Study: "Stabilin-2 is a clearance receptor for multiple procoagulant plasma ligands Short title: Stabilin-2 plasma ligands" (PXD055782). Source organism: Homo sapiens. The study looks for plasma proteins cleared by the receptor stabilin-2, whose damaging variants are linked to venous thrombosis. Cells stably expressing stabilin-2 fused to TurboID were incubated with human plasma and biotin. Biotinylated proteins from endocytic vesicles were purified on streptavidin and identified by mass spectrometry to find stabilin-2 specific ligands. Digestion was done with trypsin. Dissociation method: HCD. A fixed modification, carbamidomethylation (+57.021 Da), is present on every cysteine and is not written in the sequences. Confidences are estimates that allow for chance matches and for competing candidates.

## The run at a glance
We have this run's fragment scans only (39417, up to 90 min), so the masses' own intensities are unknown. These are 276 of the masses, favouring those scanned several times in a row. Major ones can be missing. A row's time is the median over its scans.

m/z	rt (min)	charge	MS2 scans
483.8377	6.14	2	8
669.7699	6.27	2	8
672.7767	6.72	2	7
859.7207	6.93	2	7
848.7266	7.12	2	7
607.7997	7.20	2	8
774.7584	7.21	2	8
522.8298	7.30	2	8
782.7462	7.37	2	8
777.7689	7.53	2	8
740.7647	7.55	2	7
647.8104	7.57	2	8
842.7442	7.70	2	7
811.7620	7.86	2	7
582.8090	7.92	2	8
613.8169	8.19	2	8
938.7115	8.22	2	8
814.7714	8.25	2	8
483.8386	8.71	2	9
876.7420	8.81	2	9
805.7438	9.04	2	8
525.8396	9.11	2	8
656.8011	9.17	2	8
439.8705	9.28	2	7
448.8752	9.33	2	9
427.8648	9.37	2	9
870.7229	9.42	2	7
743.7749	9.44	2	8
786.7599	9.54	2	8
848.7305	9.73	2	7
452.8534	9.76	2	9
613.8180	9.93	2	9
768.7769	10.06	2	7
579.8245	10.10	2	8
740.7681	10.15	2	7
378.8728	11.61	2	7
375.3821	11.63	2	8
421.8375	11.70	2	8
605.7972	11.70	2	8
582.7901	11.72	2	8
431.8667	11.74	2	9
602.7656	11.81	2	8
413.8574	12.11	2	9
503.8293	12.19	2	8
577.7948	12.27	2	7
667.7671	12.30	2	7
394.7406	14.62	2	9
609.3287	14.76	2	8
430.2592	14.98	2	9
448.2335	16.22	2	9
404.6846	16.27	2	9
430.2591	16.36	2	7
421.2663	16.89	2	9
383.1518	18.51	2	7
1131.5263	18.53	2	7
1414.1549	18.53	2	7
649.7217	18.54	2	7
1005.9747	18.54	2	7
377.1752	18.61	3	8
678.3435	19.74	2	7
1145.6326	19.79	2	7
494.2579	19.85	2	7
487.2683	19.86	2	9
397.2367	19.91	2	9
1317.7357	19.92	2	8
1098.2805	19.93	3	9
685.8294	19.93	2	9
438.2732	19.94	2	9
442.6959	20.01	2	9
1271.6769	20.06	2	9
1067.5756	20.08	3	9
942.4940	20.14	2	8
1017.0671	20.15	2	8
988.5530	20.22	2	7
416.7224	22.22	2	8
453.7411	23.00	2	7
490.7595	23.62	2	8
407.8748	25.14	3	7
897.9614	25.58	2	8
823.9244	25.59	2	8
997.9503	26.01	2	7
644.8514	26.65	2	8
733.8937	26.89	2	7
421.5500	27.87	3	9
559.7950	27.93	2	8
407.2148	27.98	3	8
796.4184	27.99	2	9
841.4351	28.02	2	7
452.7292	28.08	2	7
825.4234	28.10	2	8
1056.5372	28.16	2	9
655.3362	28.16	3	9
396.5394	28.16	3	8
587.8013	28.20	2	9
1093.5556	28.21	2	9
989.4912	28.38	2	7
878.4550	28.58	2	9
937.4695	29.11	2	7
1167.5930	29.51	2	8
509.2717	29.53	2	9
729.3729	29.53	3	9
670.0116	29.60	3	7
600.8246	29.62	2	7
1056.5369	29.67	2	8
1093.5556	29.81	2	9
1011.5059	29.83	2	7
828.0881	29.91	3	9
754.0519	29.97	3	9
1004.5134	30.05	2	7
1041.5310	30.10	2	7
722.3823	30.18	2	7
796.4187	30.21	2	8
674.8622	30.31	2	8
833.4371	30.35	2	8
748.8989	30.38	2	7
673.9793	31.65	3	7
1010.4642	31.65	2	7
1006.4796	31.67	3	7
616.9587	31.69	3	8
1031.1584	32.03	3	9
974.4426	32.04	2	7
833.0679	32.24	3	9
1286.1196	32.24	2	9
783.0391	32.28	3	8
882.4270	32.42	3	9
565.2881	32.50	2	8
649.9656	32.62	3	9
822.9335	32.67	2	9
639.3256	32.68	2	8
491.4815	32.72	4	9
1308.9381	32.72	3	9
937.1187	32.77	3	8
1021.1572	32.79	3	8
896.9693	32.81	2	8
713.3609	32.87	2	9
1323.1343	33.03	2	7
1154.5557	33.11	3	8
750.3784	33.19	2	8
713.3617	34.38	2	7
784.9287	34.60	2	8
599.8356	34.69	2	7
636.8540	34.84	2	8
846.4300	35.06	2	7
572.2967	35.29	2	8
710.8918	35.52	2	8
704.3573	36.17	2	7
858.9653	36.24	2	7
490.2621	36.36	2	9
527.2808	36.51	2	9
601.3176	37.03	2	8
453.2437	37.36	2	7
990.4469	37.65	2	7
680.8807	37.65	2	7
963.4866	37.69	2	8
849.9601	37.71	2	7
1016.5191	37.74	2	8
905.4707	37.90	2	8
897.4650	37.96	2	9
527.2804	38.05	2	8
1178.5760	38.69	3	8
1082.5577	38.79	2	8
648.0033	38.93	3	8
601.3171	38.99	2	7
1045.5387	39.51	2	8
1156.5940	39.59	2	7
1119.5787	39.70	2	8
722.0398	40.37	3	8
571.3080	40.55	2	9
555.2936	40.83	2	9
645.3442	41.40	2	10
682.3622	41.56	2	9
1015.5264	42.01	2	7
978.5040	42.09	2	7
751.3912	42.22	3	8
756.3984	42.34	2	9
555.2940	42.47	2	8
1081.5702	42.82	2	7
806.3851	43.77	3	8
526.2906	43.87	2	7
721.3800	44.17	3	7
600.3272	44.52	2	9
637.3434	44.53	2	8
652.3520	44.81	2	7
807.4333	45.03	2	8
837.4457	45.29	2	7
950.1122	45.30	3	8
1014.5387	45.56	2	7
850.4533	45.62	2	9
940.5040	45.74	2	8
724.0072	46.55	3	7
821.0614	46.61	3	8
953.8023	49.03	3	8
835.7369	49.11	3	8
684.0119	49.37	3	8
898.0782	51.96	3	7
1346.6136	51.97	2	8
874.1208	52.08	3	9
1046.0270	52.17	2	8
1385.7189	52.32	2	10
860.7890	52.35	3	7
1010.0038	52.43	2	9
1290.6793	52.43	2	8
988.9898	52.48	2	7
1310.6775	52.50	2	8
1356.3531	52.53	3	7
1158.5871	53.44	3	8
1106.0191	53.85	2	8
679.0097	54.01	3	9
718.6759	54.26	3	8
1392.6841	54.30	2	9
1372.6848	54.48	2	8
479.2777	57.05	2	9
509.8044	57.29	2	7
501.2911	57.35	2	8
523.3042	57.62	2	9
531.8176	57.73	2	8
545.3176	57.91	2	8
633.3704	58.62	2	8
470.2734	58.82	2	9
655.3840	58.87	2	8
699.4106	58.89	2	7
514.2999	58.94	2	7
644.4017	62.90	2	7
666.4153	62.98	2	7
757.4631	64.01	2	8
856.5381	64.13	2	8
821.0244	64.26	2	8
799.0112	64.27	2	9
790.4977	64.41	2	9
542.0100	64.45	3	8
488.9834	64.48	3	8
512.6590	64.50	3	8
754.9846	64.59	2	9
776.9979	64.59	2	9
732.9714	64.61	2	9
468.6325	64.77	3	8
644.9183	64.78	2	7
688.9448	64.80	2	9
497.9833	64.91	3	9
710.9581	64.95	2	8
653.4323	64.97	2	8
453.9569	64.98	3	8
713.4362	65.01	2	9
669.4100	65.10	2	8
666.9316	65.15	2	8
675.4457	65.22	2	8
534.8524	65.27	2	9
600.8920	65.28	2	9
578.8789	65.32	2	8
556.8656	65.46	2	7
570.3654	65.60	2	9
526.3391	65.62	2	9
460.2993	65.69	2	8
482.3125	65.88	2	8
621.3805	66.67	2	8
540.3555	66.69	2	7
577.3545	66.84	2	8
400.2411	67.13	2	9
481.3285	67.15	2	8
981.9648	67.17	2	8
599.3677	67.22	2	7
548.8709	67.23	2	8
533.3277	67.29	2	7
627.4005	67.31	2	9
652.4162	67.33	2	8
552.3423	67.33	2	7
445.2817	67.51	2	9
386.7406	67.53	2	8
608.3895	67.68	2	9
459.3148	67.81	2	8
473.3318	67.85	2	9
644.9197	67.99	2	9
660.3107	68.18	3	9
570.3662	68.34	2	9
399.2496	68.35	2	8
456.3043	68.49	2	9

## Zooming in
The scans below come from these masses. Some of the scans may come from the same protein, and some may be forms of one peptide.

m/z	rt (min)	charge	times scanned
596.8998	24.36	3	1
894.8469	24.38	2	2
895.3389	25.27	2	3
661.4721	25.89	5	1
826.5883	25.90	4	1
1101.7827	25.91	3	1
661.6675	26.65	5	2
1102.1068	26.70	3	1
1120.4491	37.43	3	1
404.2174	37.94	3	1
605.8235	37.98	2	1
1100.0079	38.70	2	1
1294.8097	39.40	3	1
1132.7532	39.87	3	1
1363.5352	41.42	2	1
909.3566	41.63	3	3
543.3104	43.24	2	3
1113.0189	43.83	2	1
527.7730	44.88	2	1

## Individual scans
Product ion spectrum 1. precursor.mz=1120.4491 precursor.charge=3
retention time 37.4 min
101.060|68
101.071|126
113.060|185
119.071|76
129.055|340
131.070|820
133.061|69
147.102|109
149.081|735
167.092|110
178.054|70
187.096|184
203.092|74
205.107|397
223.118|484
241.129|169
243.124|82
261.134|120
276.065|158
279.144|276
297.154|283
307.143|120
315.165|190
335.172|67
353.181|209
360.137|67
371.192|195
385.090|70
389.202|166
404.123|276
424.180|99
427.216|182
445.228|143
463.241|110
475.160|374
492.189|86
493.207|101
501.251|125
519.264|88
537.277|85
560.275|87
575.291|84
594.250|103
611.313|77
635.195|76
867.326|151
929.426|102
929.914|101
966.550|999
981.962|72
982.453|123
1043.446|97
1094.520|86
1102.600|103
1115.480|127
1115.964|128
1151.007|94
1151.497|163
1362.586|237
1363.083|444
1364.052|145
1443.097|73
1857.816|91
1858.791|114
Ranking:
1) DCQACPGGPDAPCN(deam)NRGVCLDQYSATGECK as its M+1 isotope: likely, 70%
2) DCQACPGGPDAPCNN(deam)RGVCLDQYSATGECK as its M+1 isotope: unlikely, 20%
Protein: Stabilin-2 (STAB2, Q8WWQ8)
Peak labels (best match):
| m/z | ion |
|---|---|
| 101.071 | immonium Q |
| 276.065 | b2 |
| 307.143 | y2 |
| 404.123 | b3 |
| 475.160 | b4 |
| 493.207 | y4 |
| 594.250 | y5 |
| 635.195 | b5 |
| 929.426 | y16²⁺ |
| 1043.446 | y9 |
| 1115.480 | y19²⁺ |
| 1362.586 | y25²⁺ |
| 1363.083 | y25²⁺ iso1 |
| 1857.816 | y16 |

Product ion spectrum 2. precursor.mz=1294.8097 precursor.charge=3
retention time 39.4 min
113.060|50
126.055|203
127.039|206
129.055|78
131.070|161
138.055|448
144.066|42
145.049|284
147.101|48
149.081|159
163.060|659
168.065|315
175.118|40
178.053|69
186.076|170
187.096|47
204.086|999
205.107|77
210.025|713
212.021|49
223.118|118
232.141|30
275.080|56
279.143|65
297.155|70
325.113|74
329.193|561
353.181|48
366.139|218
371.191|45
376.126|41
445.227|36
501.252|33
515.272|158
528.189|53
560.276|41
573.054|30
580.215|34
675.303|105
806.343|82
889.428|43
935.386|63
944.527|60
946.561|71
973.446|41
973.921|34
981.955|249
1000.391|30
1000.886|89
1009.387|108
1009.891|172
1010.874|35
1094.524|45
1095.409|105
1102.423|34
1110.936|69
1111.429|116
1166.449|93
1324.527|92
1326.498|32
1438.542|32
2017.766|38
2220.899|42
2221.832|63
Ranking:
1) CNTGFN(HexNAc2Hex9)GTACEMCWPGR: probable, 90%
Protein: Stabilin-2 (STAB2, Q8WWQ8)
Peak labels:
| m/z | ion |
|---|---|
| 138.055 | ox HexNAc fragment |
| 144.066 | ox HexNAc fragment |
| 168.065 | ox HexNAc-2H2O |
| 175.118 | y1 |
| 186.076 | ox HexNAc-H2O |
| 204.086 | ox HexNAc |
| 232.141 | y2 |
| 275.080 | b2 |
| 329.193 | y3 |
| 366.139 | ox HexHexNAc |
| 376.126 | b3 |
| 515.272 | y4 |
| 528.189 | ox Hex2HexNAc |
| 580.215 | b5 |
| 675.303 | y5 |
| 806.343 | y6 |
| 935.386 | y7 |
| 1009.387 | Y0²⁺ |
| 1009.891 | Y0²⁺ iso1 |
| 1095.409 | y8 |
| 1110.936 | Y1²⁺ |
| 1111.429 | Y1²⁺ iso1 |
| 1166.449 | y9 |
| 1324.527 | y11 |
| 1438.542 | y12 |
| 2017.766 | Y0 |

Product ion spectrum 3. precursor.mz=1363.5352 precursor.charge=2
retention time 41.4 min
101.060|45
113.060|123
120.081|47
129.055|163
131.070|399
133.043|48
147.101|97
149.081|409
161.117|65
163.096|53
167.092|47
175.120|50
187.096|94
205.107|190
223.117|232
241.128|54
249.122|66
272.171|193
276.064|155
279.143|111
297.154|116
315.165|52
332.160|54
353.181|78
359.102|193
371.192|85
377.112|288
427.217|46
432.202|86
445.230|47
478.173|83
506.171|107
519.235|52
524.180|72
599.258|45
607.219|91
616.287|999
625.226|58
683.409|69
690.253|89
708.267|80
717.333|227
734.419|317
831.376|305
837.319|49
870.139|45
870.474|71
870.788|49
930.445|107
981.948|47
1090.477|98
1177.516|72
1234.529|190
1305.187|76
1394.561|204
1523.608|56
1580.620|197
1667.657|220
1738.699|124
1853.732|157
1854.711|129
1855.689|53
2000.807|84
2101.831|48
Ranking:
1) CDTFTTFDASGECGSCVNTPSCPR: confident, 99%
Protein: Stabilin-2 (STAB2, Q8WWQ8)
Peak labels:
| m/z | ion |
|---|---|
| 120.081 | immonium F |
| 133.043 | a1 |
| 175.120 | y1 |
| 249.122 | internal TF |
| 272.171 | y2 |
| 276.064 | b2 |
| 297.154 | internal VNT-H2O |
| 315.165 | internal VNT |
| 359.102 | b3-H2O |
| 377.112 | b3 |
| 432.202 | y3 |
| 506.171 | b4-H2O |
| 519.235 | y4 |
| 524.180 | b4 |
| 599.258 | y5-NH3 |
| 607.219 | b5-H2O |
| 616.287 | y5 |
| 625.226 | b5 |
| 708.267 | b6-H2O |
| 717.333 | y6 |
| 831.376 | y7 |
| 930.445 | y8 |
| 1090.477 | y9 |
| 1177.516 | y10 |
| 1234.529 | y11 |
| 1394.561 | y12 |
| 1523.608 | y13 |
| 1580.620 | y14 |
| 1667.657 | y15 |
| 1738.699 | y16 |
| 1853.732 | y17 |
| 2101.831 | y19 |

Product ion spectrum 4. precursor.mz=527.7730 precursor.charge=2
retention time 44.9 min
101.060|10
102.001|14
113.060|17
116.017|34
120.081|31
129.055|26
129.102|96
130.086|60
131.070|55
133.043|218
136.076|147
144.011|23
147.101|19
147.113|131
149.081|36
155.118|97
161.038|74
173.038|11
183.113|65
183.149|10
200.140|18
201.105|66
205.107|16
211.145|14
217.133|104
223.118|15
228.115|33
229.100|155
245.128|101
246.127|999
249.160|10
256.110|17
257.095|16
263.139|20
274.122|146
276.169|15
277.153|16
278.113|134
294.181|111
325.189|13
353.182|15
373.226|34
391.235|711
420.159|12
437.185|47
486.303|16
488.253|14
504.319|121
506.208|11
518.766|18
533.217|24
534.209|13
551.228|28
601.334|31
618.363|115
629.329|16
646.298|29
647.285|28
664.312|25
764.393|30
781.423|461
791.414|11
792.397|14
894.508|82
Ranking:
1) CLYNLPFK: confident, 99%
Protein: Stabilin-2 (STAB2, Q8WWQ8)
Peak labels:
| m/z | ion |
|---|---|
| 120.081 | immonium F |
| 129.102 | y1-H2O |
| 130.086 | y1-NH3 |
| 133.043 | a1 |
| 136.076 | immonium Y |
| 147.113 | y1 |
| 183.149 | internal LP-CO |
| 211.145 | internal LP |
| 217.133 | internal PF-CO |
| 245.128 | internal PF |
| 246.127 | a2 |
| 256.110 | b2-H2O |
| 274.122 | b2 |
| 276.169 | y2-H2O |
| 277.153 | y2-NH3 |
| 278.113 | internal YN |
| 294.181 | y2 |
| 325.189 | internal NLP |
| 373.226 | y3-H2O |
| 391.235 | y3 |
| 437.185 | b3 |
| 488.253 | internal YNLP |
| 504.319 | y4 |
| 518.766 | p-H2O²⁺ |
| 533.217 | b4-H2O |
| 551.228 | b4 |
| 601.334 | y5-NH3 |
| 618.363 | y5 |
| 646.298 | b5-H2O |
| 647.285 | b5-NH3 |
| 664.312 | b5 |
| 764.393 | y6-NH3 |
| 781.423 | y6 |
| 894.508 | y7 |

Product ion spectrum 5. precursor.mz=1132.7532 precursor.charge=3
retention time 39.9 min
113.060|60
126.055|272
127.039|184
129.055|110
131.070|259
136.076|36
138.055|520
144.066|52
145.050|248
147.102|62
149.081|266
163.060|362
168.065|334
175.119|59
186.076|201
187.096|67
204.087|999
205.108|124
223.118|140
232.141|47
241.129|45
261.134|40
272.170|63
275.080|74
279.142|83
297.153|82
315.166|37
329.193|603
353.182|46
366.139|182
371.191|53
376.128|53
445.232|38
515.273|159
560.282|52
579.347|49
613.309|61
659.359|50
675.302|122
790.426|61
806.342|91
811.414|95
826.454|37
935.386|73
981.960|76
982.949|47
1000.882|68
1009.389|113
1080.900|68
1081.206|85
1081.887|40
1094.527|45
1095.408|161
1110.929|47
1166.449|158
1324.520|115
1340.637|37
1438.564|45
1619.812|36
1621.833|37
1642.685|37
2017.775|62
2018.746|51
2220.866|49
Ranking:
1) CNTGFN(HexNAc2Hex6)GTACEMCWPGR: probable, 90%
Protein: Stabilin-2 (STAB2, Q8WWQ8)
Peak labels:
| m/z | ion |
|---|---|
| 138.055 | ox HexNAc fragment |
| 144.066 | ox HexNAc fragment |
| 168.065 | ox HexNAc-2H2O |
| 175.119 | y1 |
| 186.076 | ox HexNAc-H2O |
| 204.087 | ox HexNAc |
| 232.141 | y2 |
| 275.080 | b2 |
| 329.193 | y3 |
| 366.139 | ox HexHexNAc |
| 376.128 | b3 |
| 515.273 | y4 |
| 675.302 | y5 |
| 806.342 | y6 |
| 935.386 | y7 |
| 1009.389 | Y0²⁺ |
| 1095.408 | y8 |
| 1110.929 | Y1²⁺ |
| 1166.449 | y9 |
| 1324.520 | y11 |
| 1438.564 | y12 |
| 2017.775 | Y0 |
| 2220.866 | Y1 |

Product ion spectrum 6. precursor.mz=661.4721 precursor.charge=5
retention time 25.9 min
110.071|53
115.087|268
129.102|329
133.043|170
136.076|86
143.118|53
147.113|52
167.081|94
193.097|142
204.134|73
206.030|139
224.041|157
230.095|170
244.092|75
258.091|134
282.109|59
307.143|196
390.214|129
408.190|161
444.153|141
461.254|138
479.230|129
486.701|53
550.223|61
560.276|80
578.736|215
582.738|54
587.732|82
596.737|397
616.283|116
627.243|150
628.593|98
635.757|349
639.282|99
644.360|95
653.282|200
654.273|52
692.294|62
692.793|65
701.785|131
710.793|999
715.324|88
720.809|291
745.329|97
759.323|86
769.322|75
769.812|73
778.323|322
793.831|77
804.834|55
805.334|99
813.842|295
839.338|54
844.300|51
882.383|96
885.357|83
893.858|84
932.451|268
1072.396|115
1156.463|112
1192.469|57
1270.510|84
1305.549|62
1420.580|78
Ranking:
1) GYKGDGHSCTEIDPCADGLNGGCHEHATCK: confident, 99%
Protein: Stabilin-2 (STAB2, Q8WWQ8)
Peak labels:
| m/z | ion |
|---|---|
| 110.071 | immonium H |
| 129.102 | y1-H2O |
| 133.043 | immonium C(cam) |
| 136.076 | immonium Y |
| 147.113 | y1 |
| 193.097 | a2 |
| 230.095 | internal PC-CO |
| 244.092 | internal ADG |
| 258.091 | internal PC |
| 307.143 | y2 |
| 408.190 | y3 |
| 444.153 | internal DPCA |
| 479.230 | y4 |
| 550.223 | y9²⁺ |
| 578.736 | y10²⁺ |
| 587.732 | b11-H2O²⁺ |
| 596.737 | b11²⁺ |
| 616.283 | y5 |
| 627.243 | y11-NH3²⁺ |
| 628.593 | y17³⁺ |
| 635.757 | y11²⁺ |
| 653.282 | b12²⁺ |
| 692.294 | y12²⁺ |
| 692.793 | y12²⁺ iso1 |
| 701.785 | b13-H2O²⁺ |
| 710.793 | b13²⁺ |
| 715.324 | b7 |
| 720.809 | y13²⁺ |
| 745.329 | y6 |
| 759.323 | b14²⁺ |
| 769.322 | y14-H2O²⁺ |
| 769.812 | y14-NH3²⁺ |
| 778.323 | y14²⁺ |
| 804.834 | y15-H2O²⁺ |
| 805.334 | y15-NH3²⁺ |
| 813.842 | y15²⁺ |
| 839.338 | b15²⁺ |
| 882.383 | y7 |
| 893.858 | y16²⁺ |
| 1156.463 | y10 |
| 1192.469 | b11 |
| 1270.510 | y11 |
| 1305.549 | b12 |
| 1420.580 | b13 |

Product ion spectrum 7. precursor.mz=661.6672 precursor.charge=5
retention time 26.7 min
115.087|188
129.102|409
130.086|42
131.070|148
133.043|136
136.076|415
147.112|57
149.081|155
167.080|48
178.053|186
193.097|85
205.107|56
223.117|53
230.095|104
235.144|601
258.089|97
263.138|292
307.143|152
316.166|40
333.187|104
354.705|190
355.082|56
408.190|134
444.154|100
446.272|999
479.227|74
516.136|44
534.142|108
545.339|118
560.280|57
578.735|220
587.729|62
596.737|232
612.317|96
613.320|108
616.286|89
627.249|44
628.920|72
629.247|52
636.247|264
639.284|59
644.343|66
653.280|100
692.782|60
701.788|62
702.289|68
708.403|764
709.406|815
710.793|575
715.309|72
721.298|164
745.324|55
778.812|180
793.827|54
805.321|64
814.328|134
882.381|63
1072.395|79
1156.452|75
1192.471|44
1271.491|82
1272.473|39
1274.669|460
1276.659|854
Relative to scan 6, this peptide measures about 0.98 Da heavier. Shared peaks include scan 6's y2, y3, y4, y5, y6, y7, y10 and y10²⁺. Moved by the same mass, divided by the ion's charge: that scan's y11 to 1271.491, y11²⁺ to 636.247, y12²⁺ to 692.782, y13²⁺ to 721.298, y14²⁺ to 778.812.
Ranking:
1) GYKGDGHSCTEIDPCADGLN(deam)GGCHEHATCK: confident, 99%
Protein: Stabilin-2 (STAB2, Q8WWQ8)
Peak labels:
| m/z | ion |
|---|---|
| 129.102 | y1-H2O |
| 130.086 | y1-NH3 |
| 133.043 | immonium C(cam) |
| 136.076 | immonium Y |
| 147.112 | y1 |
| 193.097 | a2 |
| 307.143 | y2 |
| 408.190 | y3 |
| 444.154 | internal DPCA |
| 479.227 | y4 |
| 578.735 | y10²⁺ |
| 587.729 | b11-H2O²⁺ |
| 596.737 | b11²⁺ |
| 616.286 | y5 |
| 627.249 | y11-H2O²⁺ |
| 628.920 | y17³⁺ |
| 636.247 | y11²⁺ |
| 653.280 | b12²⁺ |
| 692.782 | y12²⁺ |
| 701.788 | b13-H2O²⁺ |
| 702.289 | b13-H2O²⁺ iso1 |
| 710.793 | b13²⁺ |
| 715.309 | b7 |
| 721.298 | y13²⁺ |
| 745.324 | y6 |
| 778.812 | y14²⁺ |
| 805.321 | y15-H2O²⁺ |
| 814.328 | y15²⁺ |
| 882.381 | y7 |
| 1156.452 | y10 |
| 1192.471 | b11 |
| 1271.491 | y11 |

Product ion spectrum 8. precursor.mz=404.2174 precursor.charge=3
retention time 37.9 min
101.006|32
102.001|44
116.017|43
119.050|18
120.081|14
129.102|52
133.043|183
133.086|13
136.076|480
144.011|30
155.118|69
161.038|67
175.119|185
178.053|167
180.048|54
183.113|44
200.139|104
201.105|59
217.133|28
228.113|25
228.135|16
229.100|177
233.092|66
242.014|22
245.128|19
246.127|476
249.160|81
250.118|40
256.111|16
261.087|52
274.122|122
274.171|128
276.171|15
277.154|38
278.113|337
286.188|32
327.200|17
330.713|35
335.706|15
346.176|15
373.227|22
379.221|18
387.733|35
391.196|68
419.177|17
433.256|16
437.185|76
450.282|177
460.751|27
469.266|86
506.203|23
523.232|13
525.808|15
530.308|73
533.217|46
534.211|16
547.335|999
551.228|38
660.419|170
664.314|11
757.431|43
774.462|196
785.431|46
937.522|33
Against scan 4, this peptide measures about 156.10 Da heavier. Shared peaks include scan 4's b2, b3, b4 and b5. Shifted by that mass: that scan's y2 to 450.282 (y3 here), y3 to 547.335 (y4 here), y4 to 660.419 (y5 here), y5 to 774.462 (y6 here), y6 to 937.522 (y7 here).
Ranking:
1) CLYNLPFKR: confident, 99%
Protein: Stabilin-2 (STAB2, Q8WWQ8)
Peak labels:
| m/z | ion |
|---|---|
| 120.081 | immonium F |
| 133.043 | a1 |
| 136.076 | immonium Y |
| 175.119 | y1 |
| 200.139 | internal NL-CO |
| 217.133 | y3-NH3²⁺ |
| 228.135 | internal NL |
| 245.128 | internal PF |
| 246.127 | a2 |
| 249.160 | internal LY-CO |
| 250.118 | internal YN-CO |
| 256.111 | b2-H2O |
| 274.122 | b2 |
| 274.171 | y4²⁺ |
| 276.171 | internal FK |
| 277.154 | internal LY |
| 278.113 | internal YN |
| 286.188 | y2-NH3 |
| 330.713 | y5²⁺ |
| 379.221 | y6-NH3²⁺ |
| 387.733 | y6²⁺ |
| 391.196 | internal LYN |
| 419.177 | b3-H2O |
| 433.256 | y3-NH3 |
| 437.185 | b3 |
| 450.282 | y3 |
| 460.751 | y7-NH3²⁺ |
| 469.266 | y7²⁺ |
| 523.232 | a4 |
| 525.808 | y8²⁺ |
| 530.308 | y4-NH3 |
| 533.217 | b4-H2O |
| 547.335 | y4 |
| 551.228 | b4 |
| 660.419 | y5 |
| 664.314 | b5 |
| 757.431 | y6-NH3 |
| 774.462 | y6 |
| 937.522 | y7 |

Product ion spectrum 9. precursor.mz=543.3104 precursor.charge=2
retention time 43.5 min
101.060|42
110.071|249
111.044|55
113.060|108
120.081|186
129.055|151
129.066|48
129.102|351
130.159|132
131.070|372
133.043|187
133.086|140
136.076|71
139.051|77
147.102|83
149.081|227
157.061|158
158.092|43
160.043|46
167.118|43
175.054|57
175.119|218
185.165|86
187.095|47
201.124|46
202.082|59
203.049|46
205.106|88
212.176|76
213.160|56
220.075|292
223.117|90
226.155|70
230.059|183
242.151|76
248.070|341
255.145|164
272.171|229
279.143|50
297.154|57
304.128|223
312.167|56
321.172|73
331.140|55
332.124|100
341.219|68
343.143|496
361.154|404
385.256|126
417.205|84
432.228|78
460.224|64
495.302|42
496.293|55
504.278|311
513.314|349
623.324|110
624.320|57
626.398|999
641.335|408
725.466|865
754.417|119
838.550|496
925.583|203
Ranking:
1) CSLVIQIPR: confident, 99%
Protein: Stabilin-2 (STAB2, Q8WWQ8)
Peak labels:
| m/z | ion |
|---|---|
| 133.043 | a1 |
| 158.092 | y1-NH3 |
| 175.119 | y1 |
| 185.165 | internal LV-CO |
| 201.124 | internal SL |
| 213.160 | internal LV |
| 220.075 | a2 |
| 230.059 | b2-H2O |
| 242.151 | internal IQ |
| 248.070 | b2 |
| 255.145 | y2-NH3 |
| 272.171 | y2 |
| 341.219 | internal VIQ |
| 343.143 | b3-H2O |
| 361.154 | b3 |
| 385.256 | y3 |
| 432.228 | a4 |
| 460.224 | b4 |
| 495.302 | y4-H2O |
| 496.293 | y4-NH3 |
| 513.314 | y4 |
| 626.398 | y5 |
| 725.466 | y6 |
| 838.550 | y7 |
| 925.583 | y8 |

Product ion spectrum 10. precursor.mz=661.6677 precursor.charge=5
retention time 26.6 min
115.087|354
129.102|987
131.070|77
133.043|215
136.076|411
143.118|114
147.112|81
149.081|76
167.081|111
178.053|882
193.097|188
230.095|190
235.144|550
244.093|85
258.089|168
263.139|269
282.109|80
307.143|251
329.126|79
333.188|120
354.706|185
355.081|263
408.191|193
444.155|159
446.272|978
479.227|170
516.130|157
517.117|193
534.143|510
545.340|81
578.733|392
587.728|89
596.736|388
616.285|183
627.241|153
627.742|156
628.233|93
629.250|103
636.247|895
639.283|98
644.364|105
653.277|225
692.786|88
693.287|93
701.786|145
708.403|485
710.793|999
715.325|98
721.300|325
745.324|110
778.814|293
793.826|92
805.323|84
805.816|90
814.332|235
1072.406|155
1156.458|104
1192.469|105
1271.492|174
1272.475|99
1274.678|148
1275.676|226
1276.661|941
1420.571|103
The same precursor as scan 7 and at about the same time. Shared peaks include scan 7's y10, y10²⁺, y11, y11²⁺, y12²⁺, y13²⁺, y14²⁺ and y15²⁺.
Ranking:
1) GYKGDGHSCTEIDPCADGLN(deam)GGCHEHATCK: confident, 99%
Protein: Stabilin-2 (STAB2, Q8WWQ8)
Peak labels:
| m/z | ion |
|---|---|
| 129.102 | y1-H2O |
| 133.043 | immonium C(cam) |
| 136.076 | immonium Y |
| 147.112 | y1 |
| 193.097 | a2 |
| 230.095 | internal PC-CO |
| 244.093 | internal ADG |
| 258.089 | internal PC |
| 307.143 | y2 |
| 329.126 | internal PCA |
| 408.191 | y3 |
| 444.155 | internal DPCA |
| 479.227 | y4 |
| 578.733 | y10²⁺ |
| 587.728 | b11-H2O²⁺ |
| 596.736 | b11²⁺ |
| 616.285 | y5 |
| 627.241 | y11-H2O²⁺ |
| 627.742 | y11-H2O²⁺ iso1 |
| 636.247 | y11²⁺ |
| 653.277 | b12²⁺ |
| 692.786 | y12²⁺ |
| 693.287 | y12²⁺ iso1 |
| 701.786 | b13-H2O²⁺ |
| 710.793 | b13²⁺ |
| 721.300 | y13²⁺ |
| 745.324 | y6 |
| 778.814 | y14²⁺ |
| 805.323 | y15-H2O²⁺ |
| 805.816 | y15-NH3²⁺ |
| 814.332 | y15²⁺ |
| 1156.458 | y10 |
| 1192.469 | b11 |
| 1271.492 | y11 |
| 1420.571 | b13 |

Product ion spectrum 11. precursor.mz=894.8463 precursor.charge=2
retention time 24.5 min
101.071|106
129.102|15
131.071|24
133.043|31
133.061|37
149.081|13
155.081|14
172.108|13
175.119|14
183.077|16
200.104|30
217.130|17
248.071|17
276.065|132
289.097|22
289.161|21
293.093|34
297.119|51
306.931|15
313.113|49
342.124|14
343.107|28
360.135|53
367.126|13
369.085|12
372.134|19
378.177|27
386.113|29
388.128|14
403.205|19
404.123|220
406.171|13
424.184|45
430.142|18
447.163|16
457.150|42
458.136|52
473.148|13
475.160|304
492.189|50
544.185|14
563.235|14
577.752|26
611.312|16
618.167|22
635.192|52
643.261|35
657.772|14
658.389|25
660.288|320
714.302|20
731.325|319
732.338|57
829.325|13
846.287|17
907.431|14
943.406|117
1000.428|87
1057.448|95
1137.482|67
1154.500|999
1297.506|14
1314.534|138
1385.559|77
Ranking:
1) DCQACPGGPDAPCNNR: confident, 99%
Protein: Stabilin-2 (STAB2, Q8WWQ8)
Peak labels:
| m/z | ion |
|---|---|
| 101.071 | immonium Q |
| 133.043 | immonium C(cam) |
| 155.081 | internal PG |
| 172.108 | internal QA-CO |
| 175.119 | y1 |
| 200.104 | internal QA |
| 248.071 | a2 |
| 276.065 | b2 |
| 289.097 | internal CQ |
| 289.161 | y2 |
| 360.135 | internal CQA |
| 372.134 | internal PCN |
| 386.113 | b3-H2O |
| 403.205 | y3 |
| 404.123 | b3 |
| 424.184 | internal PGGPD |
| 447.163 | a4 |
| 457.150 | b4-H2O |
| 458.136 | b4-NH3 |
| 475.160 | b4 |
| 563.235 | y4 |
| 577.752 | y11²⁺ |
| 618.167 | b5-NH3 |
| 635.192 | b5 |
| 643.261 | y5-NH3 |
| 657.772 | y12²⁺ |
| 660.288 | y5 |
| 714.302 | y6-NH3 |
| 731.325 | y6 |
| 829.325 | y7-NH3 |
| 846.287 | b8 |
| 943.406 | y8 |
| 1000.428 | y9 |
| 1057.448 | y10 |
| 1137.482 | y11-NH3 |
| 1154.500 | y11 |
| 1297.506 | y12-NH3 |
| 1314.534 | y12 |
| 1385.559 | y13 |

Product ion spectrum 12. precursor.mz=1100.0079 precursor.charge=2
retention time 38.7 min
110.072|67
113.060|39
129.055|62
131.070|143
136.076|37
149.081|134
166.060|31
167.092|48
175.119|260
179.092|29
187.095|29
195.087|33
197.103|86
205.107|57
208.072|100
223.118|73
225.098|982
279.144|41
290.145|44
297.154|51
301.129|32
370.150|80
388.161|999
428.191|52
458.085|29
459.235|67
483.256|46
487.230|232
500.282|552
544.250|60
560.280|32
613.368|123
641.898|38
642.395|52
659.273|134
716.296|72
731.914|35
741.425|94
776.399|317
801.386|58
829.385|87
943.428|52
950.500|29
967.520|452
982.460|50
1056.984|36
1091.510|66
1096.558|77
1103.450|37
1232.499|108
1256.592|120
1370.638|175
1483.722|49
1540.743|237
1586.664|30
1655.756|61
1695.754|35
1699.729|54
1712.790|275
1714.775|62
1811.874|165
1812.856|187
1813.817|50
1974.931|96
Ranking:
1) SHYVGDGLNCEPEQLPIDR: confident, 99%
Protein: Stabilin-2 (STAB2, Q8WWQ8)
Peak labels:
| m/z | ion |
|---|---|
| 110.072 | immonium H |
| 136.076 | immonium Y |
| 175.119 | y1 |
| 197.103 | a2 |
| 225.098 | b2 |
| 290.145 | y2 |
| 301.129 | internal HY |
| 370.150 | b3-H2O |
| 388.161 | b3 |
| 459.235 | a4 |
| 483.256 | y4-NH3 |
| 487.230 | b4 |
| 500.282 | y4 |
| 544.250 | b5 |
| 613.368 | y5 |
| 659.273 | b6 |
| 716.296 | b7 |
| 741.425 | y6 |
| 801.386 | a8 |
| 829.385 | b8 |
| 943.428 | b9 |
| 950.500 | y8-NH3 |
| 967.520 | y8 |
| 1091.510 | p-NH3²⁺ |
| 1096.558 | y9 |
| 1103.450 | b10 |
| 1232.499 | b11 |
| 1256.592 | y10 |
| 1370.638 | y11 |
| 1483.722 | y12 |
| 1540.743 | y13 |
| 1586.664 | b14 |
| 1655.756 | y14 |
| 1695.754 | y15-NH3 |
| 1699.729 | b15 |
| 1712.790 | y15 |
| 1811.874 | y16 |
| 1974.931 | y17 |

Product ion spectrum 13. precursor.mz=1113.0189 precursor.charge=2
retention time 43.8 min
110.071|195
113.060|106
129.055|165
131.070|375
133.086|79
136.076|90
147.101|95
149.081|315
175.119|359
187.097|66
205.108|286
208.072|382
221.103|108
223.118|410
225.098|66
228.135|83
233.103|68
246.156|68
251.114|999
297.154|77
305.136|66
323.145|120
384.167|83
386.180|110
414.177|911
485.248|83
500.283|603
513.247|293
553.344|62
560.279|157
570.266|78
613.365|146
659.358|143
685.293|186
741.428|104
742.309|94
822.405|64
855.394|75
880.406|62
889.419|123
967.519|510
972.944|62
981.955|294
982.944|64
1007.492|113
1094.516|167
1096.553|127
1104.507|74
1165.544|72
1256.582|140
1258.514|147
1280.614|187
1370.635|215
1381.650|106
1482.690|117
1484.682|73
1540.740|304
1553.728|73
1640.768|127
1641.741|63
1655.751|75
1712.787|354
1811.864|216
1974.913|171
Against scan 12, this peptide measures about 26.02 Da heavier. The peaks in common include that scan's y9, y10, y11, y13, y14, y15, y16 and y17. Moved by the same mass: that scan's b2 to 251.114, b3 to 414.177, b4 to 513.247, b5 to 570.266, b6 to 685.293.
Ranking:
1) (+26)-SHYVGDGLNCEPEQLPIDR: probable, 85%
Protein: Stabilin-2 (STAB2, Q8WWQ8)
Peak labels:
| m/z | ion |
|---|---|
| 110.071 | immonium H |
| 136.076 | immonium Y |
| 175.119 | y1 |
| 223.118 | a2 |
| 228.135 | internal LN |
| 233.103 | b2-H2O |
| 251.114 | b2 |
| 386.180 | a3 |
| 414.177 | b3 |
| 485.248 | a4 |
| 500.283 | y4 |
| 513.247 | b4 |
| 570.266 | b5 |
| 613.365 | y5 |
| 685.293 | b6 |
| 741.428 | y6 |
| 742.309 | b7 |
| 855.394 | b8 |
| 967.519 | y8 |
| 1096.553 | y9 |
| 1104.507 | p-NH3²⁺ |
| 1256.582 | y10 |
| 1258.514 | b11 |
| 1370.635 | y11 |
| 1540.740 | y13 |
| 1655.751 | y14 |
| 1712.787 | y15 |
| 1811.864 | y16 |
| 1974.913 | y17 |

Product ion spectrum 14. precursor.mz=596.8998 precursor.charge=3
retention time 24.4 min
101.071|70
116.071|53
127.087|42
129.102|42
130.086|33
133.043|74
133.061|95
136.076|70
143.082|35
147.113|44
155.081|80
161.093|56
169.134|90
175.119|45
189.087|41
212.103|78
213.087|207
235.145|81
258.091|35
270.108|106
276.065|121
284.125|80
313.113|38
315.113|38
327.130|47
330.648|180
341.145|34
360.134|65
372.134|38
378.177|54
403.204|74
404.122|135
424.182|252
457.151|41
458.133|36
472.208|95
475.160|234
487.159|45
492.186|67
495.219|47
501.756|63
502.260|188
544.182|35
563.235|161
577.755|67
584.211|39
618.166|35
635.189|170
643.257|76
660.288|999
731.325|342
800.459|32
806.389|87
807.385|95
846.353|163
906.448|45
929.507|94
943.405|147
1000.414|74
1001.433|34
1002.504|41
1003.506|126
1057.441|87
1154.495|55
Same neutral mass as scan 11, at another charge and at about the same time. Recurring here: that scan's y3, y4, y5, y6, y8, y10, y11 and y11²⁺.
Ranking:
1) DCQACPGGPDAPCNNR: confident, 99%
Protein: Stabilin-2 (STAB2, Q8WWQ8)
Peak labels:
| m/z | ion |
|---|---|
| 101.071 | immonium Q |
| 127.087 | internal PG-CO |
| 133.043 | immonium C(cam) |
| 155.081 | internal PG |
| 175.119 | y1 |
| 212.103 | internal PGG |
| 213.087 | internal PD |
| 258.091 | internal CP |
| 270.108 | internal GPD |
| 276.065 | b2 |
| 284.125 | internal PDA |
| 315.113 | internal CPG |
| 327.130 | internal GGPD |
| 330.648 | y5²⁺ |
| 341.145 | internal GPDA |
| 360.134 | internal CQA |
| 372.134 | internal PCN |
| 403.204 | y3 |
| 404.122 | b3 |
| 424.182 | internal PGGPD |
| 457.151 | b4-H2O |
| 458.133 | b4-NH3 |
| 472.208 | y8²⁺ |
| 475.160 | b4 |
| 495.219 | internal PGGPDA |
| 563.235 | y4 |
| 577.755 | y11²⁺ |
| 618.166 | b5-NH3 |
| 635.189 | b5 |
| 643.257 | y5-NH3 |
| 660.288 | y5 |
| 731.325 | y6 |
| 846.353 | y7 |
| 943.405 | y8 |
| 1057.441 | y10 |
| 1154.495 | y11 |

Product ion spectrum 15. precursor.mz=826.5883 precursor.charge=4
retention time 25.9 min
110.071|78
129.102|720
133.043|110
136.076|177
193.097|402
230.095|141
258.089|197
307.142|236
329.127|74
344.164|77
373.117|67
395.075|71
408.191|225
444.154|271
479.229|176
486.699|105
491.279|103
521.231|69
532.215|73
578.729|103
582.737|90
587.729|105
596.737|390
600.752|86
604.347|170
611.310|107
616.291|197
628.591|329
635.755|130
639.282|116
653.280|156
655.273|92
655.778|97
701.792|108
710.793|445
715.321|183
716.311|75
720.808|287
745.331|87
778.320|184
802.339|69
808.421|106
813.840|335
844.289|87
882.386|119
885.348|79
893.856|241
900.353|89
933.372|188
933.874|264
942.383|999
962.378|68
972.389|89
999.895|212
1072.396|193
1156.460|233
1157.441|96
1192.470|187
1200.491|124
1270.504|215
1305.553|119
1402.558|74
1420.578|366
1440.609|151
The same neutral mass as scan 6, in a different charge state and at about the same time. The peaks in common include scan 6's y10²⁺, y11, y11²⁺, y13²⁺, y14²⁺, y15²⁺, y16²⁺ and y17³⁺.
Ranking:
1) GYKGDGHSCTEIDPCADGLNGGCHEHATCK: confident, 99%
Protein: Stabilin-2 (STAB2, Q8WWQ8)
Peak labels:
| m/z | ion |
|---|---|
| 110.071 | immonium H |
| 129.102 | y1-H2O |
| 133.043 | immonium C(cam) |
| 136.076 | immonium Y |
| 193.097 | a2 |
| 230.095 | internal PC-CO |
| 258.089 | internal PC |
| 307.142 | y2 |
| 329.127 | internal PCA |
| 373.117 | internal DPC |
| 408.191 | y3 |
| 444.154 | internal DPCA |
| 479.229 | y4 |
| 521.231 | b5 |
| 532.215 | b10²⁺ |
| 578.729 | y10²⁺ |
| 587.729 | b11-H2O²⁺ |
| 596.737 | b11²⁺ |
| 616.291 | y5 |
| 628.591 | y17³⁺ |
| 635.755 | y11²⁺ |
| 653.280 | b12²⁺ |
| 701.792 | b13-H2O²⁺ |
| 710.793 | b13²⁺ |
| 715.321 | b7 |
| 720.808 | y13²⁺ |
| 745.331 | y6 |
| 778.320 | y14²⁺ |
| 802.339 | b8 |
| 813.840 | y15²⁺ |
| 882.386 | y7 |
| 885.348 | y16-NH3²⁺ |
| 893.856 | y16²⁺ |
| 933.372 | y17-H2O²⁺ |
| 933.874 | y17-NH3²⁺ |
| 942.383 | y17²⁺ |
| 962.378 | b9 |
| 999.895 | y18²⁺ |
| 1156.460 | y10 |
| 1192.470 | b11 |
| 1270.504 | y11 |
| 1305.553 | b12 |
| 1402.558 | b13-H2O |
| 1420.578 | b13 |
| 1440.609 | y13 |

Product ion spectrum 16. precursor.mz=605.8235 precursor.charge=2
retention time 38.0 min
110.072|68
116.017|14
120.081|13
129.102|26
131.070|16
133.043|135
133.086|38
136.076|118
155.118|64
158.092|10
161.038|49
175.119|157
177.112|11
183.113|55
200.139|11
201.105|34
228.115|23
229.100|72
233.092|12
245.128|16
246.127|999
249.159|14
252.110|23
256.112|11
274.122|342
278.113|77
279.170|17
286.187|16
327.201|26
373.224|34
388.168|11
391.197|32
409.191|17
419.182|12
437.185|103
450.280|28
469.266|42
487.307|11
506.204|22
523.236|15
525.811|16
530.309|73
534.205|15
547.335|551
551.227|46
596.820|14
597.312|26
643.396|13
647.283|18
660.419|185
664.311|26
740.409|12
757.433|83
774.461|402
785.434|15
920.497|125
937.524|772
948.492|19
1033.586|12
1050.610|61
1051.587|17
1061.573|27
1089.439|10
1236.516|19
The same neutral mass as scan 8, in a different charge state and at about the same time. Shared peaks include that scan's y1, y3, y4, y5, y6, y7, y7²⁺ and y8²⁺.
Ranking:
1) CLYNLPFKR: confident, 99%
Protein: Stabilin-2 (STAB2, Q8WWQ8)
Peak labels:
| m/z | ion |
|---|---|
| 120.081 | immonium F |
| 133.043 | a1 |
| 136.076 | immonium Y |
| 158.092 | y1-NH3 |
| 175.119 | y1 |
| 245.128 | internal PF |
| 246.127 | a2 |
| 256.112 | b2-H2O |
| 274.122 | b2 |
| 278.113 | internal YN |
| 286.187 | y2-NH3 |
| 373.224 | internal PFK |
| 391.197 | internal LYN |
| 409.191 | a3 |
| 437.185 | b3 |
| 450.280 | y3 |
| 469.266 | y7²⁺ |
| 523.236 | a4 |
| 525.811 | y8²⁺ |
| 530.309 | y4-NH3 |
| 534.205 | b4-NH3 |
| 547.335 | y4 |
| 551.227 | b4 |
| 596.820 | p-H2O²⁺ |
| 597.312 | p-NH3²⁺ |
| 643.396 | y5-NH3 |
| 647.283 | b5-NH3 |
| 660.419 | y5 |
| 664.311 | b5 |
| 757.433 | y6-NH3 |
| 774.461 | y6 |
| 920.497 | y7-NH3 |
| 937.524 | y7 |
| 1033.586 | y8-NH3 |
| 1050.610 | y8 |

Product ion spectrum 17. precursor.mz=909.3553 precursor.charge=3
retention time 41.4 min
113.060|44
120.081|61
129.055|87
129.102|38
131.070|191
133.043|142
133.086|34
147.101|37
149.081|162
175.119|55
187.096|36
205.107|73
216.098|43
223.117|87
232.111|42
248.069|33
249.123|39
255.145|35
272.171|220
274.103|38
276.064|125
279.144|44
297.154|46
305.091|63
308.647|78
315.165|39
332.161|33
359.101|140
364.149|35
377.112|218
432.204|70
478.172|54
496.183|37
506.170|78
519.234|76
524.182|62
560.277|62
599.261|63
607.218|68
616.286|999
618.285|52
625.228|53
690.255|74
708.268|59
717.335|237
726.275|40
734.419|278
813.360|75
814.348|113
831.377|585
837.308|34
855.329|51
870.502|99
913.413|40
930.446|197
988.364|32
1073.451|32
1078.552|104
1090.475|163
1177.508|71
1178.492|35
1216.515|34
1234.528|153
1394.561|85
The same neutral mass as scan 3, in a different charge state and at about the same time. Shared peaks include scan 3's y5, y6, y7, y8, y9, y10, y11 and y12.
Ranking:
1) CDTFTTFDASGECGSCVNTPSCPR: confident, 99%
Protein: Stabilin-2 (STAB2, Q8WWQ8)
Peak labels:
| m/z | ion |
|---|---|
| 120.081 | immonium F |
| 133.043 | a1 |
| 175.119 | y1 |
| 216.098 | internal NT |
| 248.069 | a2 |
| 249.123 | internal TF |
| 255.145 | y2-NH3 |
| 272.171 | y2 |
| 274.103 | internal DAS |
| 276.064 | b2 |
| 297.154 | internal VNT-H2O |
| 305.091 | internal CGS |
| 308.647 | y5²⁺ |
| 315.165 | internal VNT |
| 359.101 | b3-H2O |
| 364.149 | internal DTF |
| 377.112 | b3 |
| 432.204 | y3 |
| 496.183 | a4 |
| 506.170 | b4-H2O |
| 519.234 | y4 |
| 524.182 | b4 |
| 599.261 | y5-NH3 |
| 607.218 | b5-H2O |
| 616.286 | y5 |
| 625.228 | b5 |
| 708.268 | b6-H2O |
| 717.335 | y6 |
| 726.275 | b6 |
| 813.360 | y7-H2O |
| 814.348 | y7-NH3 |
| 831.377 | y7 |
| 855.329 | b7-H2O |
| 913.413 | y8-NH3 |
| 930.446 | y8 |
| 988.364 | b8 |
| 1073.451 | y9-NH3 |
| 1090.475 | y9 |
| 1177.508 | y10 |
| 1216.515 | y11-H2O |
| 1234.528 | y11 |
| 1394.561 | y12 |

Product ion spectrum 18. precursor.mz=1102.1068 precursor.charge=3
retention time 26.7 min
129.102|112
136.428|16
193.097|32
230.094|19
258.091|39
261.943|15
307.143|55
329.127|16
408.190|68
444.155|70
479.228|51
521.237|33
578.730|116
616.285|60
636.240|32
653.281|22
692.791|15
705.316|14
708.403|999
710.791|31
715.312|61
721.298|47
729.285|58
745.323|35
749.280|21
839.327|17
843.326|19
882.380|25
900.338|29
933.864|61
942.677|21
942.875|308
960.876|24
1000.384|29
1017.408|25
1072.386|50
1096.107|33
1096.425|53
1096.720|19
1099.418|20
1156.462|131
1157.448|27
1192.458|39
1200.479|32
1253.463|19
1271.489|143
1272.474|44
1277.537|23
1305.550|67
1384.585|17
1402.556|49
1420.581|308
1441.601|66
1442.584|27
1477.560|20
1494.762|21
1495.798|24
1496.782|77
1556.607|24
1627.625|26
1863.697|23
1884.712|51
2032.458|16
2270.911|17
Same neutral mass as scan 7, in a different charge state and at about the same time. Shared peaks include that scan's y6, y7, y10, y10²⁺, y11, y11²⁺, y12²⁺ and y13²⁺.
Ranking:
1) GYKGDGHSCTEIDPCADGLN(deam)GGCHEHATCK: confident, 99%
Protein: Stabilin-2 (STAB2, Q8WWQ8)
Peak labels:
| m/z | ion |
|---|---|
| 129.102 | y1-H2O |
| 193.097 | a2 |
| 230.094 | internal PC-CO |
| 258.091 | internal PC |
| 307.143 | y2 |
| 329.127 | internal PCA |
| 408.190 | y3 |
| 444.155 | internal DPCA |
| 479.228 | y4 |
| 521.237 | b5 |
| 578.730 | y10²⁺ |
| 616.285 | y5 |
| 636.240 | y11²⁺ |
| 653.281 | b12²⁺ |
| 692.791 | y12²⁺ |
| 710.791 | b13²⁺ |
| 715.312 | b7 |
| 721.298 | y13²⁺ |
| 745.323 | y6 |
| 839.327 | b15²⁺ |
| 882.380 | y7 |
| 933.864 | y17-H2O²⁺ |
| 942.875 | y17²⁺ |
| 960.876 | b18²⁺ |
| 1000.384 | y18²⁺ |
| 1017.408 | b19²⁺ |
| 1096.107 | p-H2O³⁺ |
| 1096.425 | p-NH3³⁺ |
| 1156.462 | y10 |
| 1192.458 | b11 |
| 1253.463 | y11-H2O |
| 1271.489 | y11 |
| 1305.550 | b12 |
| 1384.585 | y12 |
| 1402.556 | b13-H2O |
| 1420.581 | b13 |
| 1441.601 | y13 |
| 1556.607 | y14 |
| 1863.697 | b17 |
| 1884.712 | y17 |

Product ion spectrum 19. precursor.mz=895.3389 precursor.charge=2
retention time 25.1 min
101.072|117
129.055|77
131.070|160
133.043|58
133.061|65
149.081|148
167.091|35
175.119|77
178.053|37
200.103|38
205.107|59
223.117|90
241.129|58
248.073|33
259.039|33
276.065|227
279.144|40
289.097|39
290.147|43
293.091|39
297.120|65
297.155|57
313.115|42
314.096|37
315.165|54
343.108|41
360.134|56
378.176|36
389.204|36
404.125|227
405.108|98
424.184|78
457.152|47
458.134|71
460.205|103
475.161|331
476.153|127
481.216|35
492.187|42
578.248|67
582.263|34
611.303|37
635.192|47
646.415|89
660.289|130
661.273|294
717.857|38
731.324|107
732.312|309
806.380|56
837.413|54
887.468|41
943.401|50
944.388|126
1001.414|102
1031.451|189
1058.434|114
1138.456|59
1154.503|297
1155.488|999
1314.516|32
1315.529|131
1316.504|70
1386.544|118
Compared with scan 11, this peptide measures about 0.99 Da heavier. Recurring here: scan 11's b2, b3, b4, b5 and y1. Shifted by that mass: scan 11's y2 to 290.147, y5 to 661.273, y6 to 732.312, y8 to 944.388, y9 to 1001.414.
Ranking:
1) DCQACPGGPDAPCNN(deam)R: probable, 95%
Protein: Stabilin-2 (STAB2, Q8WWQ8)
Peak labels:
| m/z | ion |
|---|---|
| 101.072 | immonium Q |
| 133.043 | immonium C(cam) |
| 175.119 | y1 |
| 200.103 | internal QA |
| 248.073 | a2 |
| 276.065 | b2 |
| 289.097 | internal CQ |
| 290.147 | y2 |
| 360.134 | internal CQA |
| 404.125 | b3 |
| 424.184 | internal PGGPD |
| 457.152 | b4-H2O |
| 458.134 | b4-NH3 |
| 475.161 | b4 |
| 578.248 | y11²⁺ |
| 635.192 | b5 |
| 661.273 | y5 |
| 732.312 | y6 |
| 944.388 | y8 |
| 1001.414 | y9 |
| 1058.434 | y10 |
| 1138.456 | y11-NH3 |
| 1155.488 | y11 |
| 1315.529 | y12 |
| 1386.544 | y13 |

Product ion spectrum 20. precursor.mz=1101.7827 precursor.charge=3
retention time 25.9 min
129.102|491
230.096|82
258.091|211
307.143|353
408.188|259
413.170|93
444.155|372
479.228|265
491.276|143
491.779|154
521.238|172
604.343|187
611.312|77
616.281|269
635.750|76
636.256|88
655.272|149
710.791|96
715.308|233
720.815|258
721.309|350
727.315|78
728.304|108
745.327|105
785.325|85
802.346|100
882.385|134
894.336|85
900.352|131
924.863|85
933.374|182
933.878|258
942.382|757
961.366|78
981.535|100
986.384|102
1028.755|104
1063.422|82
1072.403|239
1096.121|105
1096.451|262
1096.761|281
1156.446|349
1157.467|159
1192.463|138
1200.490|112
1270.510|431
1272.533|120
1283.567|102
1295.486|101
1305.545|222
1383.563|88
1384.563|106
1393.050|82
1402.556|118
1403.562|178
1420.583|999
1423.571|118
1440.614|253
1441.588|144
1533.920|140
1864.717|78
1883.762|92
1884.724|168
Same neutral mass as scan 6, in a different charge state and at about the same time. The peaks in common include that scan's y4, y5, y6, y7, y10, y11, y11²⁺ and y13²⁺.
Ranking:
1) GYKGDGHSCTEIDPCADGLNGGCHEHATCK: confident, 99%
Protein: Stabilin-2 (STAB2, Q8WWQ8)
Peak labels:
| m/z | ion |
|---|---|
| 129.102 | y1-H2O |
| 230.096 | internal PC-CO |
| 258.091 | internal PC |
| 307.143 | y2 |
| 408.188 | y3 |
| 444.155 | internal DPCA |
| 479.228 | y4 |
| 521.238 | b5 |
| 616.281 | y5 |
| 635.750 | y11²⁺ |
| 636.256 | y11²⁺ iso1 |
| 710.791 | b13²⁺ |
| 715.308 | b7 |
| 720.815 | y13²⁺ |
| 727.315 | y6-H2O |
| 728.304 | y6-NH3 |
| 745.327 | y6 |
| 785.325 | b8-NH3 |
| 802.346 | b8 |
| 882.385 | y7 |
| 933.374 | y17-H2O²⁺ |
| 933.878 | y17-NH3²⁺ |
| 942.382 | y17²⁺ |
| 1063.422 | b10 |
| 1096.121 | p-NH3³⁺ |
| 1096.451 | p-NH3³⁺ iso1 |
| 1156.446 | y10 |
| 1192.463 | b11 |
| 1270.510 | y11 |
| 1305.545 | b12 |
| 1383.563 | y12 |
| 1384.563 | y12 iso1 |
| 1402.556 | b13-H2O |
| 1403.562 | b13-NH3 |
| 1420.583 | b13 |
| 1423.571 | y13-NH3 |
| 1440.614 | y13 |
| 1883.762 | y17 |

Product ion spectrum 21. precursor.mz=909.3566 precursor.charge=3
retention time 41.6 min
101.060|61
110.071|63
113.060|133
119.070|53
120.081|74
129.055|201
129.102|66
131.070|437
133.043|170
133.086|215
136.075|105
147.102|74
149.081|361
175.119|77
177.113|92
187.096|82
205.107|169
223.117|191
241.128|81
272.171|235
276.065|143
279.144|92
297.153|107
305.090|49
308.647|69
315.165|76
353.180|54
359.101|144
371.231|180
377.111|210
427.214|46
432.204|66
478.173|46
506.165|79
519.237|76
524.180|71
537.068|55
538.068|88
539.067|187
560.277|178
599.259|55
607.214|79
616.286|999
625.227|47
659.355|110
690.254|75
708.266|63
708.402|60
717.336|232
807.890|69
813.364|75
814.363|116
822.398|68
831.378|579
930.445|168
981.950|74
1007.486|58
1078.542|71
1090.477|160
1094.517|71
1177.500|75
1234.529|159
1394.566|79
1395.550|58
The same precursor as scan 17 and at about the same time. The peaks in common include scan 17's y5²⁺, y6, y7, y8, y9, y10, y11 and y12.
Ranking:
1) CDTFTTFDASGECGSCVNTPSCPR: confident, 99%
Protein: Stabilin-2 (STAB2, Q8WWQ8)
Peak labels:
| m/z | ion |
|---|---|
| 120.081 | immonium F |
| 133.043 | a1 |
| 175.119 | y1 |
| 272.171 | y2 |
| 276.065 | b2 |
| 297.153 | internal VNT-H2O |
| 305.090 | internal CGS |
| 308.647 | y5²⁺ |
| 315.165 | internal VNT |
| 359.101 | b3-H2O |
| 377.111 | b3 |
| 432.204 | y3 |
| 506.165 | b4-H2O |
| 519.237 | y4 |
| 524.180 | b4 |
| 599.259 | y5-NH3 |
| 607.214 | b5-H2O |
| 616.286 | y5 |
| 625.227 | b5 |
| 708.266 | b6-H2O |
| 717.336 | y6 |
| 813.364 | y7-H2O |
| 831.378 | y7 |
| 930.445 | y8 |
| 1090.477 | y9 |
| 1177.500 | y10 |
| 1234.529 | y11 |
| 1394.566 | y12 |

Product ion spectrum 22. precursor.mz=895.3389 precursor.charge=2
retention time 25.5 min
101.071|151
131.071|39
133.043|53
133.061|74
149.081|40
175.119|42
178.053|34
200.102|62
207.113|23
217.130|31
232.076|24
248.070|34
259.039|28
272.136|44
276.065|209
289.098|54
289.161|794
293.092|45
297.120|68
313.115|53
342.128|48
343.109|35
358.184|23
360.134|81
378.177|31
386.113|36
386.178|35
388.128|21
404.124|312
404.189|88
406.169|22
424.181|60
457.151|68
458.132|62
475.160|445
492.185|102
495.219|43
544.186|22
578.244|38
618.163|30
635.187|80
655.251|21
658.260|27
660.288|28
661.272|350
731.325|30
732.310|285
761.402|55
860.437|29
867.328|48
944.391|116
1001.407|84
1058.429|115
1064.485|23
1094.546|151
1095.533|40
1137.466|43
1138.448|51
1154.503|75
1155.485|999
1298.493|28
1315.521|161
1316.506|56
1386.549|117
The same precursor as scan 19 and at about the same time. A modification may sit on another residue here, which would move the fragments between the two sites. Recurring here: scan 19's y6, y8, y9, y10, y11, y11²⁺, y12 and y13.
Ranking:
1) DCQACPGGPDAPCN(deam)NR: confident, 98%
Protein: Stabilin-2 (STAB2, Q8WWQ8)
Peak labels:
| m/z | ion |
|---|---|
| 101.071 | immonium Q |
| 133.043 | immonium C(cam) |
| 175.119 | y1 |
| 200.102 | internal QA |
| 232.076 | internal AC |
| 248.070 | a2 |
| 272.136 | y2-NH3 |
| 276.065 | b2 |
| 289.098 | internal CQ |
| 289.161 | y2 |
| 360.134 | internal CQA |
| 386.113 | b3-H2O |
| 386.178 | y3-H2O |
| 404.124 | b3 |
| 404.189 | y3 |
| 424.181 | internal PGGPD |
| 457.151 | b4-H2O |
| 458.132 | b4-NH3 |
| 475.160 | b4 |
| 495.219 | internal PGGPDA |
| 578.244 | y11²⁺ |
| 618.163 | b5-NH3 |
| 635.187 | b5 |
| 658.260 | y12²⁺ |
| 661.272 | y5 |
| 732.310 | y6 |
| 944.391 | y8 |
| 1001.407 | y9 |
| 1058.429 | y10 |
| 1137.466 | y11-H2O |
| 1138.448 | y11-NH3 |
| 1155.485 | y11 |
| 1298.493 | y12-NH3 |
| 1315.521 | y12 |
| 1386.549 | y13 |

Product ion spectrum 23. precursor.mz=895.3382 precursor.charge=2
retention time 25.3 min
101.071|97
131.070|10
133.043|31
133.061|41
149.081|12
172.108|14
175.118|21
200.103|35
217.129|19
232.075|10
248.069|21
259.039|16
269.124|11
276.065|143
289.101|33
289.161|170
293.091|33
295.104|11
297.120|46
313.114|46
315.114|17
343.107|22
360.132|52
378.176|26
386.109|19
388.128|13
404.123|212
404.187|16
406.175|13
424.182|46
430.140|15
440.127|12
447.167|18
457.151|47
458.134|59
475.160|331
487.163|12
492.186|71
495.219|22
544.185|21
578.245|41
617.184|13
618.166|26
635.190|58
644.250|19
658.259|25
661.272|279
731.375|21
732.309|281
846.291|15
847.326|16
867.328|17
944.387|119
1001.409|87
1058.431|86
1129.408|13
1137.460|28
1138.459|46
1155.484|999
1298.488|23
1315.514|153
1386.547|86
Same precursor as scan 19 and at about the same time. A modification may sit on another residue here, which would move the fragments between the two sites. The peaks in common include scan 19's y6, y8, y9, y10, y11, y11²⁺, y12 and y13.
Ranking:
1) DCQACPGGPDAPCN(deam)NR: probable, 95%
Protein: Stabilin-2 (STAB2, Q8WWQ8)
Peak labels:
| m/z | ion |
|---|---|
| 101.071 | immonium Q |
| 133.043 | immonium C(cam) |
| 172.108 | internal QA-CO |
| 175.118 | y1 |
| 200.103 | internal QA |
| 232.075 | internal AC |
| 248.069 | a2 |
| 276.065 | b2 |
| 289.161 | y2 |
| 315.114 | internal CPG |
| 360.132 | internal CQA |
| 386.109 | b3-H2O |
| 404.123 | b3 |
| 404.187 | y3 |
| 424.182 | internal PGGPD |
| 447.167 | a4 |
| 457.151 | b4-H2O |
| 458.134 | b4-NH3 |
| 475.160 | b4 |
| 487.163 | internal PCN(deam)N |
| 495.219 | internal PGGPDA |
| 578.245 | y11²⁺ |
| 617.184 | b5-H2O |
| 618.166 | b5-NH3 |
| 635.190 | b5 |
| 644.250 | y5-NH3 |
| 658.259 | y12²⁺ |
| 661.272 | y5 |
| 732.309 | y6 |
| 846.291 | b8 |
| 944.387 | y8 |
| 1001.409 | y9 |
| 1058.431 | y10 |
| 1129.408 | b11 |
| 1138.459 | y11-NH3 |
| 1155.484 | y11 |
| 1298.488 | y12-NH3 |
| 1315.514 | y12 |
| 1386.547 | y13 |

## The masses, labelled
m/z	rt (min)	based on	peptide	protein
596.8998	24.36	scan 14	DCQACPGGPDAPCNNR	STAB2
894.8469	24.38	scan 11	DCQACPGGPDAPCNNR	STAB2
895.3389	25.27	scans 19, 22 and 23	DCQACPGGPDAPCN(deam)NR	STAB2
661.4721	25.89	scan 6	GYKGDGHSCTEIDPCADGLNGGCHEHATCK	STAB2
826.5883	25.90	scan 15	GYKGDGHSCTEIDPCADGLNGGCHEHATCK	STAB2
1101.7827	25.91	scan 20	GYKGDGHSCTEIDPCADGLNGGCHEHATCK	STAB2
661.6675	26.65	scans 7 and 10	GYKGDGHSCTEIDPCADGLN(deam)GGCHEHATCK	STAB2
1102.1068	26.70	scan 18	GYKGDGHSCTEIDPCADGLN(deam)GGCHEHATCK	STAB2
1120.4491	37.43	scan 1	DCQACPGGPDAPCN(deam)NRGVCLDQYSATGECK as its M+1 isotope (uncertain)	STAB2
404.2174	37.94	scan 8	CLYNLPFKR	STAB2
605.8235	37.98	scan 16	CLYNLPFKR	STAB2
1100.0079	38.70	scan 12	SHYVGDGLNCEPEQLPIDR	STAB2
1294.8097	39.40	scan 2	CNTGFN(HexNAc2Hex9)GTACEMCWPGR	STAB2
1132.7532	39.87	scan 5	CNTGFN(HexNAc2Hex6)GTACEMCWPGR	STAB2
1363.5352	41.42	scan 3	CDTFTTFDASGECGSCVNTPSCPR	STAB2
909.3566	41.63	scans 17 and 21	CDTFTTFDASGECGSCVNTPSCPR	STAB2
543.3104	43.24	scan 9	CSLVIQIPR	STAB2
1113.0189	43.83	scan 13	(+26)-SHYVGDGLNCEPEQLPIDR	STAB2
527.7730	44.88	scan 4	CLYNLPFK	STAB2

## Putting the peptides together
- Scans 1, 2, 3, 4, 5, 6, 7, 8, 9, 10, 11, 12, 13, 14, 15, 16, 17, 18, 19, 20, 21, 22 and 23: 9 peptides of Stabilin-2 (STAB2, Q8WWQ8). These scans cover residues 1890-1913, 1924-1932, 1941-1949, 1958-2004, 2113-2142 and 2155-2173 of its 2551 residues.